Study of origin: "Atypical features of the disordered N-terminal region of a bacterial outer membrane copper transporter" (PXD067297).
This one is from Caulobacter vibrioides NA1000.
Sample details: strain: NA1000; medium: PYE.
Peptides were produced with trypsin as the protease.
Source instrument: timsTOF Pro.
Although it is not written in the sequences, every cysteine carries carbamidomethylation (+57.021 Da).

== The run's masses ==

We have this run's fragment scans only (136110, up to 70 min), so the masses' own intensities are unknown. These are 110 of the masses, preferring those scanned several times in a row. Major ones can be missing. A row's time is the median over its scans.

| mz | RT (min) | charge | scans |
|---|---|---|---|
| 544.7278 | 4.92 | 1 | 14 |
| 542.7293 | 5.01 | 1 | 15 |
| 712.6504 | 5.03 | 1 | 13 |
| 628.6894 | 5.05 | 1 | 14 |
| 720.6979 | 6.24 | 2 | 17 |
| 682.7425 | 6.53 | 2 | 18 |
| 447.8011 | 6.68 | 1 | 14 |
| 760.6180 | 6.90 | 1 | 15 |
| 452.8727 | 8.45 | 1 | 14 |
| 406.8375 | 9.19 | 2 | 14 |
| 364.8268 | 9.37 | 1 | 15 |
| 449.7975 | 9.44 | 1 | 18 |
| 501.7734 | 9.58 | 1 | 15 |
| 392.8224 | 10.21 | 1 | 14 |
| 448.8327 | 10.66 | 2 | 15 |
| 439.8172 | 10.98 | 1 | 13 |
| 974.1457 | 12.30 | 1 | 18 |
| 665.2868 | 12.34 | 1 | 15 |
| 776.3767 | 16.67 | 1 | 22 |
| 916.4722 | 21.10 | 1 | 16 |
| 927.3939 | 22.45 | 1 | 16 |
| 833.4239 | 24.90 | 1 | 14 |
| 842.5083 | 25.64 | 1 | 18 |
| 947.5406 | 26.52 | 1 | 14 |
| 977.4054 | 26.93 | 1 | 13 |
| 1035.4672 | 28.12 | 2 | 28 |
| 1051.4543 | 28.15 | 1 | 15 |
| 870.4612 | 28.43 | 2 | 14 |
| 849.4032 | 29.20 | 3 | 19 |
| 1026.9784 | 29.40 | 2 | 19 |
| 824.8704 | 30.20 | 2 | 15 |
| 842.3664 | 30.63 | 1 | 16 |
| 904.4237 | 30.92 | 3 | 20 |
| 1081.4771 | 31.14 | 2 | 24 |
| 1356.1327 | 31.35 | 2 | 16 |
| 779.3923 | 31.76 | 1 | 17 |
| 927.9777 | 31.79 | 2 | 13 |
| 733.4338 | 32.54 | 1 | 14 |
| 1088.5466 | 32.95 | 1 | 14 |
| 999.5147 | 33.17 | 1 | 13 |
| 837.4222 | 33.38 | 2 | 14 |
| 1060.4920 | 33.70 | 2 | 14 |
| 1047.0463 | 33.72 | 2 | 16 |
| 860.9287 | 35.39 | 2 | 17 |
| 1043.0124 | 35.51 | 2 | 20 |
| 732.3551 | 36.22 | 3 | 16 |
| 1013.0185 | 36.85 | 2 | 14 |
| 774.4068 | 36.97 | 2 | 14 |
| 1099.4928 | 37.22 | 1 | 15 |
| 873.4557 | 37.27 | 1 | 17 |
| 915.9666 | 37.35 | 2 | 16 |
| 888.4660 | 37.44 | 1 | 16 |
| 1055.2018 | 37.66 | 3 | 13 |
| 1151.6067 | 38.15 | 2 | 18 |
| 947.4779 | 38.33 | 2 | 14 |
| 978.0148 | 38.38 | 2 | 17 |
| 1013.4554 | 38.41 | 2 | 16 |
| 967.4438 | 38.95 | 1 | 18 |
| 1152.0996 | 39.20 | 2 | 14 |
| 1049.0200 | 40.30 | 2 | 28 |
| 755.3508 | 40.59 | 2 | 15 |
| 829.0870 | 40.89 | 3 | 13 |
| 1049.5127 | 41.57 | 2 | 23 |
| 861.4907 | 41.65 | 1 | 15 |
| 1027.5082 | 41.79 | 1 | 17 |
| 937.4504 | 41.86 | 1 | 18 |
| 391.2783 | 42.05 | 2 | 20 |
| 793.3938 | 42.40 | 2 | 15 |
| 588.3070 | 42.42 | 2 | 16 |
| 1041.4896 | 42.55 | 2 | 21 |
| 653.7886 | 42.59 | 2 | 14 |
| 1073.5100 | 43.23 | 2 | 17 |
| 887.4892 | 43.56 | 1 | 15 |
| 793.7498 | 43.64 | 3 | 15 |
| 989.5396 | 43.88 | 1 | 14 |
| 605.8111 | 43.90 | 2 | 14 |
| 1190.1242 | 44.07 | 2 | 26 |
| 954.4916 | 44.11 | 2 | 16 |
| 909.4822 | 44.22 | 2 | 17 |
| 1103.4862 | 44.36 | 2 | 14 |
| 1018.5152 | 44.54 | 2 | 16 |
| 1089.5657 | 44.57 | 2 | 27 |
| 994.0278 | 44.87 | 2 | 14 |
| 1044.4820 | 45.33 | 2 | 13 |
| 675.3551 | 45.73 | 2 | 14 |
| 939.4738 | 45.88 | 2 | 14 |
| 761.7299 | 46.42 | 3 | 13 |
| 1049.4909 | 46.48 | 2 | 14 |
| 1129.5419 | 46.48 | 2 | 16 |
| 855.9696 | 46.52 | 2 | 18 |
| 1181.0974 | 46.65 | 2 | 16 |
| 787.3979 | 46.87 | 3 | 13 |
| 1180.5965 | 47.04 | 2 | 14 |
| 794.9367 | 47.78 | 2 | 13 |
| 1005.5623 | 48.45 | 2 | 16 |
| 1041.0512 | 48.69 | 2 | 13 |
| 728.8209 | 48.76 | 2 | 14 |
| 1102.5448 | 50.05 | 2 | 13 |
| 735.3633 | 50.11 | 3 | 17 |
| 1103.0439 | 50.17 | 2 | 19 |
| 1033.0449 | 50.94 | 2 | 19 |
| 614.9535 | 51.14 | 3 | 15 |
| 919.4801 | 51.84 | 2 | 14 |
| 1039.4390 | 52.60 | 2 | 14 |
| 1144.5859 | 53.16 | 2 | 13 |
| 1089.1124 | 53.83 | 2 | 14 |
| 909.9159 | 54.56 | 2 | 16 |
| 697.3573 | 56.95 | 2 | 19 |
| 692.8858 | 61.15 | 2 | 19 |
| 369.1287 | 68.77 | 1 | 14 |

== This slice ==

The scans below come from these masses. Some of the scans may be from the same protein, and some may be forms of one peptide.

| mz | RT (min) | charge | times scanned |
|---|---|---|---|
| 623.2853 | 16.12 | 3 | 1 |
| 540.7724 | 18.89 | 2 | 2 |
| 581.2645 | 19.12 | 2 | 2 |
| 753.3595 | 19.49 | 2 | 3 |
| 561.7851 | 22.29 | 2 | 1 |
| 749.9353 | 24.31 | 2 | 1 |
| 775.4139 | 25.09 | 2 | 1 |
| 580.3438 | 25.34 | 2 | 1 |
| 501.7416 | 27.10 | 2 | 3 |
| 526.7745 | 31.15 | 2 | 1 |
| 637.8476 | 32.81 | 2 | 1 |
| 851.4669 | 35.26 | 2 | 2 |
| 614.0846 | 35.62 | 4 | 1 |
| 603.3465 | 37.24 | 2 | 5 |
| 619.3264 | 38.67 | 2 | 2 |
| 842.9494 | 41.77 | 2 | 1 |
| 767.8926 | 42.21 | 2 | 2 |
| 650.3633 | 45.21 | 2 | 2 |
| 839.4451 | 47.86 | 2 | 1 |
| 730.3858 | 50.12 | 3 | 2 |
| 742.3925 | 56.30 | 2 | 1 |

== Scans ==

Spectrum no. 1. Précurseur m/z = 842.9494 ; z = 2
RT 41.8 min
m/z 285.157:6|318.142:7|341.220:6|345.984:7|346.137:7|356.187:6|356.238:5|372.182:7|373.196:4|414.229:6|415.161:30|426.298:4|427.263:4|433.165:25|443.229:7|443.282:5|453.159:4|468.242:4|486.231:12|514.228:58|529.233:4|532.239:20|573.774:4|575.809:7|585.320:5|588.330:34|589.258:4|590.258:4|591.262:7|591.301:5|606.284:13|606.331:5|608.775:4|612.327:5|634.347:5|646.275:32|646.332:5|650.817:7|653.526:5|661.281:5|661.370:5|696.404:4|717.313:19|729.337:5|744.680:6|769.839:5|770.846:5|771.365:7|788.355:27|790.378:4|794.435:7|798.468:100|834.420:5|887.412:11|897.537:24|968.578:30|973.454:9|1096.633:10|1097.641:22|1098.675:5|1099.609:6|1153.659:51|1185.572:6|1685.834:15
Labelled peaks:
588.330	y6
798.468	y8
897.537	y9
968.578	y10
1096.633	y12
1153.659	y13
346.137	b3
433.165	b4
532.239	b5
589.258	b6
646.275	b7
717.313	b8
788.355	b9
887.412	b10
661.370	y15-H2O++
415.161	b4-H2O
514.228	b5-H2O
318.142	a3
834.420	precursor-NH3++
285.157	internal-VGGA
Proposed sequence: [-17.0265]-QAYSVGGAAVPLPSASVK, 99%

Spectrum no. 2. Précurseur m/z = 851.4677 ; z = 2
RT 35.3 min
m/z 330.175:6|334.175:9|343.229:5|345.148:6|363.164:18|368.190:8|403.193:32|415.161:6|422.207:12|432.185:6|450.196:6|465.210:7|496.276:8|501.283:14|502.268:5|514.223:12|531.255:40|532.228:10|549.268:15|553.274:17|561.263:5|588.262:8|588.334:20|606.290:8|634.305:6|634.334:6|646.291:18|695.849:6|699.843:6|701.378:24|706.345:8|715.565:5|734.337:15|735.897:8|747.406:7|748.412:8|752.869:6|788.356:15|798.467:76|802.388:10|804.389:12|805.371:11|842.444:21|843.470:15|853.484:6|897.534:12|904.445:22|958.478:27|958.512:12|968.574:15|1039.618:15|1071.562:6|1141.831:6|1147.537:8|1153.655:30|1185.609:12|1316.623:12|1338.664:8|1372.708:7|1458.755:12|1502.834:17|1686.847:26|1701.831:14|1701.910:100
Compared with scan 1, the neutral mass is about 17.04 Da heavier. The peaks in common include that scan's y6, y8, y9, y10 and y13. Moved by the same mass: scan 1's b3 to 363.164, b4 to 450.196, b5 to 549.268, b6 to 606.290, b8 to 734.337.
Labelled peaks:
588.334	y6
798.467	y8
897.534	y9
968.574	y10
1039.618	y11
1153.655	y13
1502.834	y16
363.164	b3
450.196	b4
549.268	b5
606.290	b6
734.337	b8
805.371	b9
904.445	b10
432.185	b4-H2O
531.255	b5-H2O
646.291	b7-NH3
788.356	b9-NH3
706.345	a8
842.444	precursor-H2O++
1701.910	precursor
Proposed sequence: QAYSVGGAAVPLPSASVK, 90%

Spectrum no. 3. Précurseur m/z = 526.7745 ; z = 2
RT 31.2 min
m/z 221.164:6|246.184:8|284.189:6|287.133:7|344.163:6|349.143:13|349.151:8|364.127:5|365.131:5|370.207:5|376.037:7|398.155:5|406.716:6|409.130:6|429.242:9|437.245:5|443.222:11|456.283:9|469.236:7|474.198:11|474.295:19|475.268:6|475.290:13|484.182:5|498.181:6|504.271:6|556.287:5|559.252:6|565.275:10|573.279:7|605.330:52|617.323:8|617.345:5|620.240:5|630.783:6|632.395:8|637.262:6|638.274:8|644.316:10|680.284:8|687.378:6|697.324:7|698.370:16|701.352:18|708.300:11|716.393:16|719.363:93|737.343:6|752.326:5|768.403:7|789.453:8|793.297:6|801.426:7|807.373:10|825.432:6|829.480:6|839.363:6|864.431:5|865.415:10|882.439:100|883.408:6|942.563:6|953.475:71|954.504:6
Labelled peaks:
246.184	y2
474.295	y4
605.330	y5
719.363	y6
882.439	y7
953.475	y8
807.373	b7
456.283	y4-H2O
701.352	y6-H2O
864.431	y7-H2O
865.415	y7-NH3
349.151	internal-AYN
474.198	internal-NMLD
Proposed sequence: VAYNMLDVK, 99%

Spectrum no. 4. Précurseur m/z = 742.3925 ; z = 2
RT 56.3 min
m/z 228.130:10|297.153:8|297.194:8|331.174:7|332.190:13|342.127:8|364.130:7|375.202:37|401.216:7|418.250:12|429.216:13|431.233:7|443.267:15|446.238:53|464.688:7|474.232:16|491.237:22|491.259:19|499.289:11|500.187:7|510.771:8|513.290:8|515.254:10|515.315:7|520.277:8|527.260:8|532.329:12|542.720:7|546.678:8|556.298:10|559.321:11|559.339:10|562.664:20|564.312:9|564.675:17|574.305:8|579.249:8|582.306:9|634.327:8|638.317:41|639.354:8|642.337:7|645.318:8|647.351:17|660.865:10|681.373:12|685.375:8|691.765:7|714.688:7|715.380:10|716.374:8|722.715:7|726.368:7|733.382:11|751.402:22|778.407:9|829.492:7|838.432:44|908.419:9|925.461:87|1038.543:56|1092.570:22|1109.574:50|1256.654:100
Labelled peaks:
491.237	y4
638.317	y5
751.402	y6
838.432	y7
925.461	y8
1038.543	y9
1109.574	y10
1256.654	y11
685.375	y12++
375.202	b3
446.238	b4
559.321	b5
733.382	b7
908.419	y8-NH3
510.771	y9-H2O++
1092.570	y10-NH3
429.216	b4-NH3
715.380	b7-H2O
716.374	b7-NH3
491.259	internal-FTNK
Proposed sequence: NLFALSSLFTNKE, 99%

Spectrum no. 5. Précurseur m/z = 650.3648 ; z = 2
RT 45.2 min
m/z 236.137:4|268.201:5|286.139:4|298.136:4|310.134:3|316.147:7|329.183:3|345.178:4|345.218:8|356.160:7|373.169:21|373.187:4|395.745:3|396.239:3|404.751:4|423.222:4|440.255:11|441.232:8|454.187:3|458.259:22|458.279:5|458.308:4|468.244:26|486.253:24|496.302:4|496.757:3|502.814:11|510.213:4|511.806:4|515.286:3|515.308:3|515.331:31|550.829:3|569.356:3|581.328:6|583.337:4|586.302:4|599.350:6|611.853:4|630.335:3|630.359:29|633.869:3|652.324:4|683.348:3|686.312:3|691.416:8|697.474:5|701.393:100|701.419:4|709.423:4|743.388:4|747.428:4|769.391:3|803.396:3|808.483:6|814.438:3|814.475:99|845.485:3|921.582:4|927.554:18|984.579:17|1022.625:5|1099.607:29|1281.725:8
Labelled peaks:
345.218	y3
458.308	y4
515.331	y5
630.359	y6
701.393	y7
814.475	y8
927.554	y9
984.579	y10
1099.607	y11
316.147	b3
373.169	b4
486.253	b5
599.350	b6
298.136	b3-H2O
468.244	b5-H2O
581.328	b6-H2O
345.178	a4
458.259	a5
286.139	internal-IDG
Proposed sequence: SIDGLIADGLVAR, 99%

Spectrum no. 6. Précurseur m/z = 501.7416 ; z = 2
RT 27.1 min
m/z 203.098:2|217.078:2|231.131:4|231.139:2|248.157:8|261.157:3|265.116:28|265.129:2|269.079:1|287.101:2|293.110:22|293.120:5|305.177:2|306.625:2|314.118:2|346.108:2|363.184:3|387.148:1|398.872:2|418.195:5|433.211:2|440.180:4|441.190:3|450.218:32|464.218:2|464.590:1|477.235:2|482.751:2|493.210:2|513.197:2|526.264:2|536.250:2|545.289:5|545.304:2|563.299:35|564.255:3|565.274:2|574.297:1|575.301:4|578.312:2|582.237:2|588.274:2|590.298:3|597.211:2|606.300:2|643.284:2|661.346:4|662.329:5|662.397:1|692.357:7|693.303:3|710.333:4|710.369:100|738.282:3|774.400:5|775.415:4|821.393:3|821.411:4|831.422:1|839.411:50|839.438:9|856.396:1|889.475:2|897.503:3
Labelled peaks:
248.157	y2
363.184	y3
450.218	y4
563.299	y5
710.369	y6
839.411	y7
293.110	b2
440.180	b3
231.131	y2-NH3
545.289	y5-H2O
692.357	y6-H2O
821.411	y7-H2O
265.116	a2
261.157	internal-FL
477.235	internal-EFLS
Proposed sequence: YEFLSDTK, 99%

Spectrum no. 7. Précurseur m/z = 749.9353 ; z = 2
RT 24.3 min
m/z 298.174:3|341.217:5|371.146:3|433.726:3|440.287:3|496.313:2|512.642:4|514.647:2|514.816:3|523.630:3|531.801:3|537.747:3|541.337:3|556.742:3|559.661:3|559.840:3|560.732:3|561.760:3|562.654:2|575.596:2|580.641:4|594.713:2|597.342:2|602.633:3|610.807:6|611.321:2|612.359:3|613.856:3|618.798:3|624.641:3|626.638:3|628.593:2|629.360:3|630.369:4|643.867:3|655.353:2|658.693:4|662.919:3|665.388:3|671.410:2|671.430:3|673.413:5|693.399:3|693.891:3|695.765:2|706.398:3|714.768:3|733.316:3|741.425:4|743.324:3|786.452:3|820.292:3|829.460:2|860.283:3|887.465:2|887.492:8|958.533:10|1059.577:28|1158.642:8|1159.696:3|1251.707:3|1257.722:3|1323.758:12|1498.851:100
Labelled peaks:
671.410	y6
786.452	y7
887.492	y8
958.533	y9
1059.577	y10
1158.642	y11
1257.722	y12
629.360	y12++
693.399	y14++
341.217	b4
440.287	b5
541.337	b6
1251.707	b13
741.425	precursor-NH3++
1498.851	precursor
Proposed sequence: LGAVVTATDVRPATK, 99%

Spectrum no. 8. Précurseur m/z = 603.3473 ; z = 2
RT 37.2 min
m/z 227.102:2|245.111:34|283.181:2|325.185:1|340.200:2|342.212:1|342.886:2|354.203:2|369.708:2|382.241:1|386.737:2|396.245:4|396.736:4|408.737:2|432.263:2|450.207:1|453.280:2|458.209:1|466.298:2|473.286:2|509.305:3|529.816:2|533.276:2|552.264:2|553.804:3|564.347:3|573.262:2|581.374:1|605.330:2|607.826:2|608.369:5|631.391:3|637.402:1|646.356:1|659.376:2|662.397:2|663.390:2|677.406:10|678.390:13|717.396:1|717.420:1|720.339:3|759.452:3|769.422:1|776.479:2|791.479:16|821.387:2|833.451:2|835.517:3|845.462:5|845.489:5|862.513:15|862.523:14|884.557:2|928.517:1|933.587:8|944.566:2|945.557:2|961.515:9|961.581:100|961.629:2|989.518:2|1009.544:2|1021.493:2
Labelled peaks:
245.111	y2
283.181	b3
564.347	b6
678.390	b7
791.479	b8
396.245	b8++
862.513	b9
961.581	b10
529.816	b11++
227.102	y2-H2O
845.489	b9-NH3
944.566	b10-NH3
933.587	a10
325.185	internal-PLN
509.305	internal-PLNLA
Proposed sequence: KGPAPLNLAVPE, 99%

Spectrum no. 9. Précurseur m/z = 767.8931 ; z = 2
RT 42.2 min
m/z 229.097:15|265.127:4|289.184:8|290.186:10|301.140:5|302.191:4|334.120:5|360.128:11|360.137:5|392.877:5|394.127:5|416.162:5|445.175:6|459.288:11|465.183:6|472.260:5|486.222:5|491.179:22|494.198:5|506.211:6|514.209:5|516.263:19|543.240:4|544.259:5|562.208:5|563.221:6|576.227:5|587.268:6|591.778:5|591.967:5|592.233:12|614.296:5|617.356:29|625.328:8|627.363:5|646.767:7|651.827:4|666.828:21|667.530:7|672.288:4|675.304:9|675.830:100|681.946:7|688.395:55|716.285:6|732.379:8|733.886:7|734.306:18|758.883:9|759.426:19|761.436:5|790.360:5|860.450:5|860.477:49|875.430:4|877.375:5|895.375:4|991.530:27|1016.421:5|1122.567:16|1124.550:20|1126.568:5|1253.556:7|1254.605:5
Labelled peaks:
289.184	y3
459.288	y5
617.356	y7
688.395	y8
759.426	y9
860.477	y10
991.530	y11
1122.567	y12
675.830	y14++
732.379	y15++
544.259	b5
675.304	b6
666.828	y14-H2O++
516.263	a5
758.883	precursor-H2O++
229.097	internal-PM
360.137	internal-PMM
394.127	internal-MMM
491.179	internal-PMMM
Proposed sequence: ALPMMMTAAGTVAAAK, 99%

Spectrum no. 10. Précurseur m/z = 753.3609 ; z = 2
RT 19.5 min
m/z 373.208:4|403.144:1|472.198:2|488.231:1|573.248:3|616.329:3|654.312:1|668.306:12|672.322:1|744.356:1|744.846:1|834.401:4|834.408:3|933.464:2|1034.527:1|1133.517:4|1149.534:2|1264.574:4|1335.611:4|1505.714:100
Labelled peaks:
373.208	y3
488.231	y4
616.329	y5
834.401	y7
933.464	y8
1034.527	y9
1149.534	y10
1264.574	y11
1335.611	y12
668.306	y12++
472.198	b5
573.248	b6
672.322	b7
1133.517	b11
654.312	b7-H2O
744.356	precursor-H2O++
744.846	precursor-NH3++
1505.714	precursor
403.144	internal-ADDT
Proposed sequence: AVADDTVSMKDPQ[+0.9840]K, 98%

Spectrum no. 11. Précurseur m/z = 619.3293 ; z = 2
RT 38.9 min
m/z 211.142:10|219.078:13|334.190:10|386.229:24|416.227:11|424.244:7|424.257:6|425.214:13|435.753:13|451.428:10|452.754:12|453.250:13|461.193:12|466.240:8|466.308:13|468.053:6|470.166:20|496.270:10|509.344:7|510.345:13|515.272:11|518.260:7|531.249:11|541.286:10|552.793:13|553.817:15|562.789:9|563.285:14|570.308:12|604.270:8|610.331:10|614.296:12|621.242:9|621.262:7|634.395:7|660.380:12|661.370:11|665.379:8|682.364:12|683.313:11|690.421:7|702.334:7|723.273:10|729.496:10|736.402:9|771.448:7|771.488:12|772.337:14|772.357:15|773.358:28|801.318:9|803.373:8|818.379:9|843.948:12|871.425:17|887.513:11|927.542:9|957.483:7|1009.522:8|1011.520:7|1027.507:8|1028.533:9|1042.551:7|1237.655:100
Labelled peaks:
604.270	y5
772.357	y7
1027.507	y10
562.789	y11++
211.142	b2
466.308	b5
634.395	b7
771.448	b8
386.229	b8++
683.313	y6-H2O
1009.522	y10-H2O
610.331	precursor-H2O++
1237.655	precursor
Proposed sequence: LPAAIAPHVFSD, 60%

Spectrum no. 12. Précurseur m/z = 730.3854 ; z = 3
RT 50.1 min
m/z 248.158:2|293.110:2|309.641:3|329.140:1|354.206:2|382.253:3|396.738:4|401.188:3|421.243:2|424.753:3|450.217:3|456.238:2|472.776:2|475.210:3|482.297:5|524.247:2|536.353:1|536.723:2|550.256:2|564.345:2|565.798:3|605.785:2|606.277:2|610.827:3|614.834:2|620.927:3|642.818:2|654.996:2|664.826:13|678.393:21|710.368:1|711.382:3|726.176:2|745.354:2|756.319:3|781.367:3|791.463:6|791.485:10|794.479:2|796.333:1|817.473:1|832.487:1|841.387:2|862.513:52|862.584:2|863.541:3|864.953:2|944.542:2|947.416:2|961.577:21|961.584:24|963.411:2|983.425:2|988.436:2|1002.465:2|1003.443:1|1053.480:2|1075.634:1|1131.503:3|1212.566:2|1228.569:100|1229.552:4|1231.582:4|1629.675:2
Relative to scan 8, this peptide measures about 983.45 Da heavier. Recurring here: scan 8's b6, b7, b8, b9 and b10. Moved by the same mass: scan 8's y2 to 1228.569 (y10 here).
Labelled peaks:
248.158	y2
450.217	y4
710.368	y6
1002.465	y8
1131.503	y9
1228.569	y10
354.206	b4
564.345	b6
678.393	b7
791.485	b8
862.513	b9
961.584	b10
605.785	y10-H2O++
606.277	y10-NH3++
944.542	b10-NH3
472.776	b10-NH3++
536.353	a6
293.110	internal-EY
Proposed sequence: KGPAPLNLAVPEYEFLSDTK, 99%

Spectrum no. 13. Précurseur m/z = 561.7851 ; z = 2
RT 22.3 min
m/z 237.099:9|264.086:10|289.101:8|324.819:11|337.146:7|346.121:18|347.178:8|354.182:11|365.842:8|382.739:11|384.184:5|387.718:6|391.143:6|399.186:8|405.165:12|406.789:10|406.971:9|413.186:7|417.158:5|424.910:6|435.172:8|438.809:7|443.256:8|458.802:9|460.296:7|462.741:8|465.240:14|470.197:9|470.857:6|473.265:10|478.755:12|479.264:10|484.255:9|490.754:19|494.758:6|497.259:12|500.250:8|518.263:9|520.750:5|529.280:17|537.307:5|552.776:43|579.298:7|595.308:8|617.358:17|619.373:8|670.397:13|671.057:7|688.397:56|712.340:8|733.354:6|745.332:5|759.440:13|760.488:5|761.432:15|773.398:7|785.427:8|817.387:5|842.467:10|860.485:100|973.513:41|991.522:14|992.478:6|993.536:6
Against scan 9, the neutral mass is about 412.22 Da lighter. The peaks in common include scan 9's y7, y8, y9, y10 and y11.
Labelled peaks:
617.358	y7
688.397	y8
759.440	y9
860.485	y10
991.522	y11
435.172	b4
842.467	y10-H2O
973.513	y11-H2O
346.121	b3-H2O
417.158	b4-H2O
745.332	b8-H2O
552.776	precursor-H2O++
Proposed sequence: MMTAAGTVAAAK, 90%

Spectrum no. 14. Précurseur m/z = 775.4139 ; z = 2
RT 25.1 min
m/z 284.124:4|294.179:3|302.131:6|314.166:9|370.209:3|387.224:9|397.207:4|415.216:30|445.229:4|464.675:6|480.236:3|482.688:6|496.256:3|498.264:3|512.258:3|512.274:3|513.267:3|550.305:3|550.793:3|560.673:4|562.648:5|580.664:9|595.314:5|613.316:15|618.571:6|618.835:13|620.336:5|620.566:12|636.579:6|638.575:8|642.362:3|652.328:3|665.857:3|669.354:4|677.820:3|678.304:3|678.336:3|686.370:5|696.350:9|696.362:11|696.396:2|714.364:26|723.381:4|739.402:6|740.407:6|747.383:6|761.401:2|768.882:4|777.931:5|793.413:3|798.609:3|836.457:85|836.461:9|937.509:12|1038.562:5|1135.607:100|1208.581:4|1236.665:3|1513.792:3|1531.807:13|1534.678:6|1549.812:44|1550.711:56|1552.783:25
Labelled peaks:
642.362	y6
739.402	y7
370.209	y7++
836.461	y8
937.509	y9
1038.562	y10
1135.607	y11
1236.665	y12
618.835	y12++
314.166	b3
415.216	b4
512.274	b5
613.316	b6
714.364	b7
397.207	b4-H2O
595.314	b6-H2O
696.362	b7-H2O
793.413	b8-H2O
387.224	a4
686.370	a7
1549.812	precursor
294.179	internal-PPV
Proposed sequence: LAETPTTPPPVAAER, 99%

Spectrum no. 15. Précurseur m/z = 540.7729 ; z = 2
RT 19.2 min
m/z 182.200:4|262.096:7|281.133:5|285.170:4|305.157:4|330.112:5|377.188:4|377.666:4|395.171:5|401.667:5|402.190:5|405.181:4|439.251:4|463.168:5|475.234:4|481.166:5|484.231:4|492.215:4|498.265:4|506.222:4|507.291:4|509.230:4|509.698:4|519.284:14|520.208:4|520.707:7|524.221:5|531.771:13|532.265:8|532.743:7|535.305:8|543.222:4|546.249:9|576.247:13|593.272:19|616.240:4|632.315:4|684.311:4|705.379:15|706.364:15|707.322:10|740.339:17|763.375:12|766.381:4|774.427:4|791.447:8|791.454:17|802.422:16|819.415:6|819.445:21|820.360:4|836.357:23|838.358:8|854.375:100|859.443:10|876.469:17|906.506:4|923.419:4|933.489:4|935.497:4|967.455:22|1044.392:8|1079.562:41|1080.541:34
Labelled peaks:
546.249	y6
740.339	y8
854.375	y9
967.455	y10
484.231	y10++
535.305	b5
706.364	b7
819.445	b8
876.469	b9
933.489	b10
836.357	y9-H2O
475.234	y10-H2O++
632.315	b6-NH3
802.422	b8-NH3
859.443	b9-NH3
791.454	a8
531.771	precursor-H2O++
532.265	precursor-NH3++
1080.541	precursor
Proposed sequence: IINGHNGIGGE, 99%

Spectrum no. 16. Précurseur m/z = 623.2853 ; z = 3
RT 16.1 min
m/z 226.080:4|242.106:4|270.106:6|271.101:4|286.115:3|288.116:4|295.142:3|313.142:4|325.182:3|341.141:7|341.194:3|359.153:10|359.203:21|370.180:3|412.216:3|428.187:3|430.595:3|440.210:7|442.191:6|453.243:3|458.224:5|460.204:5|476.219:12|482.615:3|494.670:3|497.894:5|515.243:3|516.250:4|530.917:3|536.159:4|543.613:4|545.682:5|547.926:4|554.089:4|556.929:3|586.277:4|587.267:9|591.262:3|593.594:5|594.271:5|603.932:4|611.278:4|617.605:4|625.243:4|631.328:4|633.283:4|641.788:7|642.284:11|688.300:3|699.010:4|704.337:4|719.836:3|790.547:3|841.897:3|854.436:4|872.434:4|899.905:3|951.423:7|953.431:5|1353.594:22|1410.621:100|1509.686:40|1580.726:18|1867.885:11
Labelled peaks:
359.203	y3
951.423	y9
476.219	y9++
591.262	y11++
641.788	y12++
1353.594	y13
1410.621	y14
1509.686	y15
1580.726	y16
288.116	b3
359.153	b4
458.224	b5
515.243	b6
586.277	b7
341.194	y3-H2O
270.106	b3-H2O
341.141	b4-H2O
440.210	b5-H2O
617.605	precursor-NH3+++
Proposed sequence: ADTAVGATTEPEHGGDPSR, 90%

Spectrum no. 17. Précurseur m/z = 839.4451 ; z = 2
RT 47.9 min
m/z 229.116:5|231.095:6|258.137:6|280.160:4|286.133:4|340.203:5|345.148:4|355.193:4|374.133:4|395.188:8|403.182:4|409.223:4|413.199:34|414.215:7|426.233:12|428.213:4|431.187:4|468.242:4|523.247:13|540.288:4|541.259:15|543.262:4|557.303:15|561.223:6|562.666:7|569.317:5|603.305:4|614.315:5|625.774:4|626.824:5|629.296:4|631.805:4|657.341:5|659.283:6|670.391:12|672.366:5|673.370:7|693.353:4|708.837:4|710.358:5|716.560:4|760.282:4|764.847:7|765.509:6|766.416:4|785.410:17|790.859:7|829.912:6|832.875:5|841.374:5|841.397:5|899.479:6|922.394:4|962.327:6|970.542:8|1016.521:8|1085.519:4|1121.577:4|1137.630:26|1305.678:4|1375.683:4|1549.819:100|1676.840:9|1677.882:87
Labelled peaks:
557.303	y5
670.391	y6
785.410	y7
1137.630	y11
569.317	y11++
626.824	y12++
1549.819	y15
426.233	b5
541.259	b6
1121.577	b12
540.288	y5-NH3
766.416	y15-H2O++
523.247	b6-H2O
1677.882	precursor
413.199	internal-PLSD
468.242	internal-PAALD
Proposed sequence: GAPLSDPAALDLPGLDR, 85%

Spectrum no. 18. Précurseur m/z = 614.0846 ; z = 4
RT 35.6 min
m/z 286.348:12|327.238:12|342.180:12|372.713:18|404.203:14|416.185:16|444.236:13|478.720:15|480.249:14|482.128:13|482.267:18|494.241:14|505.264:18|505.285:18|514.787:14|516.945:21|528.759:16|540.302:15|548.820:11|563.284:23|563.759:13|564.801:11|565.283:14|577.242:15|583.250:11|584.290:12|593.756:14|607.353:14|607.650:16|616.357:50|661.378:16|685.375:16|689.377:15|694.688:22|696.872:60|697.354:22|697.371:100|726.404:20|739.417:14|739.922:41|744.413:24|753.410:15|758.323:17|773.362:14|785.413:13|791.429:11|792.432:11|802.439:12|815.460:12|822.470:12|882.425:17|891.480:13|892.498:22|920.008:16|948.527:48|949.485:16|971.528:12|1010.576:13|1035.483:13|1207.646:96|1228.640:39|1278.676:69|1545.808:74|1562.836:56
Labelled peaks:
616.357	y5
744.413	y6
372.713	y6++
891.480	y7
948.527	y8
482.267	b4
540.302	b10++
1207.646	b11
1278.676	b12
696.872	b13++
753.410	b14++
1562.836	b15
726.404	y6-H2O
1228.640	y11-H2O
1545.808	b15-NH3
697.371	b13++ iso1
Proposed sequence: DRPISGVRPTQANIGFQQDLLK, 90%

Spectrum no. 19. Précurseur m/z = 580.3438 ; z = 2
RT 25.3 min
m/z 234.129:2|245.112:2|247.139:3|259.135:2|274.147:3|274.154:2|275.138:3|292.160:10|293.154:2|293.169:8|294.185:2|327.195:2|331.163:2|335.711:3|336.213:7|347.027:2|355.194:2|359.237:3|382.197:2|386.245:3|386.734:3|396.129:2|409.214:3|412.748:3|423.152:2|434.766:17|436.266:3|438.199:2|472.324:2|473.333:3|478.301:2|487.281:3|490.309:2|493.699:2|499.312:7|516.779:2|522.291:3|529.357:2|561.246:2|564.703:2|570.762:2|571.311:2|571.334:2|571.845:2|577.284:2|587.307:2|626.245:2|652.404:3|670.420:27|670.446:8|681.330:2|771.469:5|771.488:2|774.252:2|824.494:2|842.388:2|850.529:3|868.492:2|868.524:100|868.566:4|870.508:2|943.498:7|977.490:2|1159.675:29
Labelled peaks:
359.237	y3
472.324	y4
670.420	y6
335.711	y6++
771.469	y7
386.245	y7++
868.524	y8
434.766	y8++
292.160	b2
652.404	y6-H2O
850.529	y8-H2O
490.309	y9-NH3++
274.154	b2-H2O
275.138	b2-NH3
571.334	precursor-H2O++
1159.675	precursor
Proposed sequence: YKPTPTLAIR, 98%

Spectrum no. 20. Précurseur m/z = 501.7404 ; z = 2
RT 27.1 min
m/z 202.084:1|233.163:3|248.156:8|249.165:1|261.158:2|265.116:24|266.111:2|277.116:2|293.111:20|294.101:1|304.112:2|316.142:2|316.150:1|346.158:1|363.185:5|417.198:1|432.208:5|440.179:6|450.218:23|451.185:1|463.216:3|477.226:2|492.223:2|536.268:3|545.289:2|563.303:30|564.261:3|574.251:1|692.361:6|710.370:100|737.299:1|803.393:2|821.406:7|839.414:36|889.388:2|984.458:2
The same precursor as scan 6 and at about the same time. Shared peaks include scan 6's b2, b3, y3, y4, y5, y6 and y7.
Labelled peaks:
363.185	y3
450.218	y4
563.303	y5
710.370	y6
839.414	y7
293.111	b2
440.179	b3
346.158	y3-NH3
432.208	y4-H2O
545.289	y5-H2O
692.361	y6-H2O
821.406	y7-H2O
265.116	a2
233.163	internal-FL-CO
261.158	internal-FL
277.116	internal-EF
304.112	internal-SDT
316.150	internal-LSD
417.198	internal-LSDT
463.216	internal-FLSD
Proposed sequence: YEFLSDTK, 99%

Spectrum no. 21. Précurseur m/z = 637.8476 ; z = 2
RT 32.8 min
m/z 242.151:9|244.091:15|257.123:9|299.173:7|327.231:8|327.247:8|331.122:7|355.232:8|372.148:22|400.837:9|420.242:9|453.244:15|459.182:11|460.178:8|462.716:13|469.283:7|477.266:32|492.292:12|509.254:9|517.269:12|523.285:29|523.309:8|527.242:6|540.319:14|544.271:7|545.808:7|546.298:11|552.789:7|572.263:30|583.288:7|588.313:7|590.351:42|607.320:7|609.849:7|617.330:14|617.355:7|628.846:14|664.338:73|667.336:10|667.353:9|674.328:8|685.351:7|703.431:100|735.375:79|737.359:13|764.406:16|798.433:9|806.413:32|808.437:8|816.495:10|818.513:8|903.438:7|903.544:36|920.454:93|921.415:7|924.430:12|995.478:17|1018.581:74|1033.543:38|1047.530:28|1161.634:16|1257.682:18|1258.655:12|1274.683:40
Labelled peaks:
492.292	y4
607.320	y5
664.338	y6
735.375	y7
806.413	y8
920.454	y9
1033.543	y10
517.269	y10++
552.789	y11++
588.313	y12++
242.151	b3
355.232	b4
469.283	b5
540.319	b6
903.438	y9-NH3
544.271	y11-NH3++
523.285	b6-NH3
628.846	precursor-H2O++
1274.683	precursor
244.091	internal-AGD
257.123	internal-NAA
299.173	internal-ALN
Proposed sequence: VAALNAAGDFVAR, 99%

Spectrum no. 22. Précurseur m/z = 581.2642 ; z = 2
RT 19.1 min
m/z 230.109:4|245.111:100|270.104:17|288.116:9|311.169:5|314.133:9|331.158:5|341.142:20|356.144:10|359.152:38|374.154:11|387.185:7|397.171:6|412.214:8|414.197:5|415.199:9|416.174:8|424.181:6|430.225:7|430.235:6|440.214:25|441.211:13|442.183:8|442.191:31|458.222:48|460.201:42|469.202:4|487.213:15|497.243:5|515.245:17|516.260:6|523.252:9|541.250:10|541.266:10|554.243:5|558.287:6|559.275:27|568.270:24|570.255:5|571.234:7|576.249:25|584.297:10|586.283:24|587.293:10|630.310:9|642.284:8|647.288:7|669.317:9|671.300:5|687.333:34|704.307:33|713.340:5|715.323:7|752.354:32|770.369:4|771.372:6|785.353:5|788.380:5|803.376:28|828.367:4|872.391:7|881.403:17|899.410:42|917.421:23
Against scan 16, the neutral mass is about 706.32 Da lighter. The peaks in common include that scan's b3, b4, b5, b6 and b7. Shifted by that mass: that scan's y13 to 647.288 (y6 here), y14 to 704.307 (y7 here), y15 to 803.376 (y8 here).
Labelled peaks:
245.111	y2
374.154	y3
576.249	y5
647.288	y6
704.307	y7
803.376	y8
288.116	b3
359.152	b4
458.222	b5
515.245	b6
586.283	b7
687.333	b8
788.380	b9
917.421	b10
356.144	y3-H2O
785.353	y8-H2O
270.104	b3-H2O
341.142	b4-H2O
440.214	b5-H2O
497.243	b6-H2O
568.270	b7-H2O
669.317	b8-H2O
770.369	b9-H2O
899.410	b10-H2O
331.158	a4
430.225	a5
558.287	a7
387.185	internal-DTAV
Proposed sequence: ADTAVGATTEPE, 99%

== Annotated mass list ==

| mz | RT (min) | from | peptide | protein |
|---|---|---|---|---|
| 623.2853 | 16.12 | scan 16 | ADTAVGATTEPEHGGDPSR | Ubiquinol-cytochrome c reductase iron-sulfur subunit (A0A0H3C5K1) |
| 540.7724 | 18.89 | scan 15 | IINGHNGIGGE | Glucokinase (A0A0H3CAT2) |
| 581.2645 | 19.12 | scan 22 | ADTAVGATTEPE | Ubiquinol-cytochrome c reductase iron-sulfur subunit (A0A0H3C5K1) |
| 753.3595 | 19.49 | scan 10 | AVADDTVSMKDPQ[+0.9840]K | Ubiquinol-cytochrome c reductase iron-sulfur subunit (A0A0H3C5K1) |
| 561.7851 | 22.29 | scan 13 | MMTAAGTVAAAK | NAD(P) transhydrogenase subunit alpha part 1 (A0A0H3CC88) |
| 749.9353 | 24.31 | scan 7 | LGAVVTATDVRPATK | NAD(P) transhydrogenase subunit alpha part 1 (A0A0H3CC88) |
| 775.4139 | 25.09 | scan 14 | LAETPTTPPPVAAER | ubiB |
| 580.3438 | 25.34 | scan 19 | YKPTPTLAIR | TonB-dependent receptor protein (A0A0H3C698) |
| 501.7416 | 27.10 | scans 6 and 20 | YEFLSDTK | Ubiquinol-cytochrome c reductase iron-sulfur subunit (A0A0H3C5K1) |
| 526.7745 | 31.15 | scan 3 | VAYNMLDVK | TonB-dependent receptor protein (A0A0H3C698) |
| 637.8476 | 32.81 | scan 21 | VAALNAAGDFVAR | Glucokinase (A0A0H3CAT2) |
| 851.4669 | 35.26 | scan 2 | QAYSVGGAAVPLPSASVK | TonB-dependent receptor protein (A0A0H3C698) |
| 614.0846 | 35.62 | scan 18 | DRPISGVRPTQANIGFQQDLLK | TonB-dependent receptor protein (A0A0H3C698) |
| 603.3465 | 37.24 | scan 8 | KGPAPLNLAVPE | Ubiquinol-cytochrome c reductase iron-sulfur subunit (A0A0H3C5K1) |
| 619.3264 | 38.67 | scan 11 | LPAAIAPHVFSD (uncertain) | Glucokinase (A0A0H3CAT2), if the peptide is right |
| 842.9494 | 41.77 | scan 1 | [-17.0265]-QAYSVGGAAVPLPSASVK | TonB-dependent receptor protein (A0A0H3C698) |
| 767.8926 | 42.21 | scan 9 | ALPMMMTAAGTVAAAK | NAD(P) transhydrogenase subunit alpha part 1 (A0A0H3CC88) |
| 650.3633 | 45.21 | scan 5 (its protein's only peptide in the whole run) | SIDGLIADGLVAR | MarR-family transcriptional regulator (A0A0H3C6Y2) (rests on one peptide) |
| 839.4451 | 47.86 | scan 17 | GAPLSDPAALDLPGLDR | ubiB |
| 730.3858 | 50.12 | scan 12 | KGPAPLNLAVPEYEFLSDTK | Ubiquinol-cytochrome c reductase iron-sulfur subunit (A0A0H3C5K1) |
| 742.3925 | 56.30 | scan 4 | NLFALSSLFTNKE | NAD(P) transhydrogenase subunit alpha part 1 (A0A0H3CC88) |

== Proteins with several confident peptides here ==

- Scans 1, 2, 3, 18 and 19: 4 peptides of TonB-dependent receptor protein (CCNA_00224, A0A0H3C698). These scans cover residues 347-373, 566-587 and 625-634 of its 681 residues.
- Scans 4, 7, 9 and 13: 4 peptides of NAD(P) transhydrogenase subunit alpha part 1 (CCNA_03414, A0A0H3CC88). These scans cover residues 157-172, 192-206 and 337-349 of its 380 residues.
- Scans 6, 8, 10, 12, 16, 20 and 22: 6 peptides of Ubiquinol-cytochrome c reductase iron-sulfur subunit (CCNA_00505, A0A0H3C5K1). These scans cover residues 2-20, 94-107 and 160-179 of its 183 residues.
- Scans 14 and 17: 2 peptides of 2-polyprenylphenol 6-hydroxylase accessory protein UbiB (ubiB, A0A0H3CCL8). These scans cover residues 248-264 and 460-474 of its 502 residues.
- Scans 15 and 21: 2 peptides of Glucokinase (CCNA_02549, A0A0H3CAT2). These scans cover residues 15-27 and 145-155 of its 296 residues. Scan 11 may belong here too.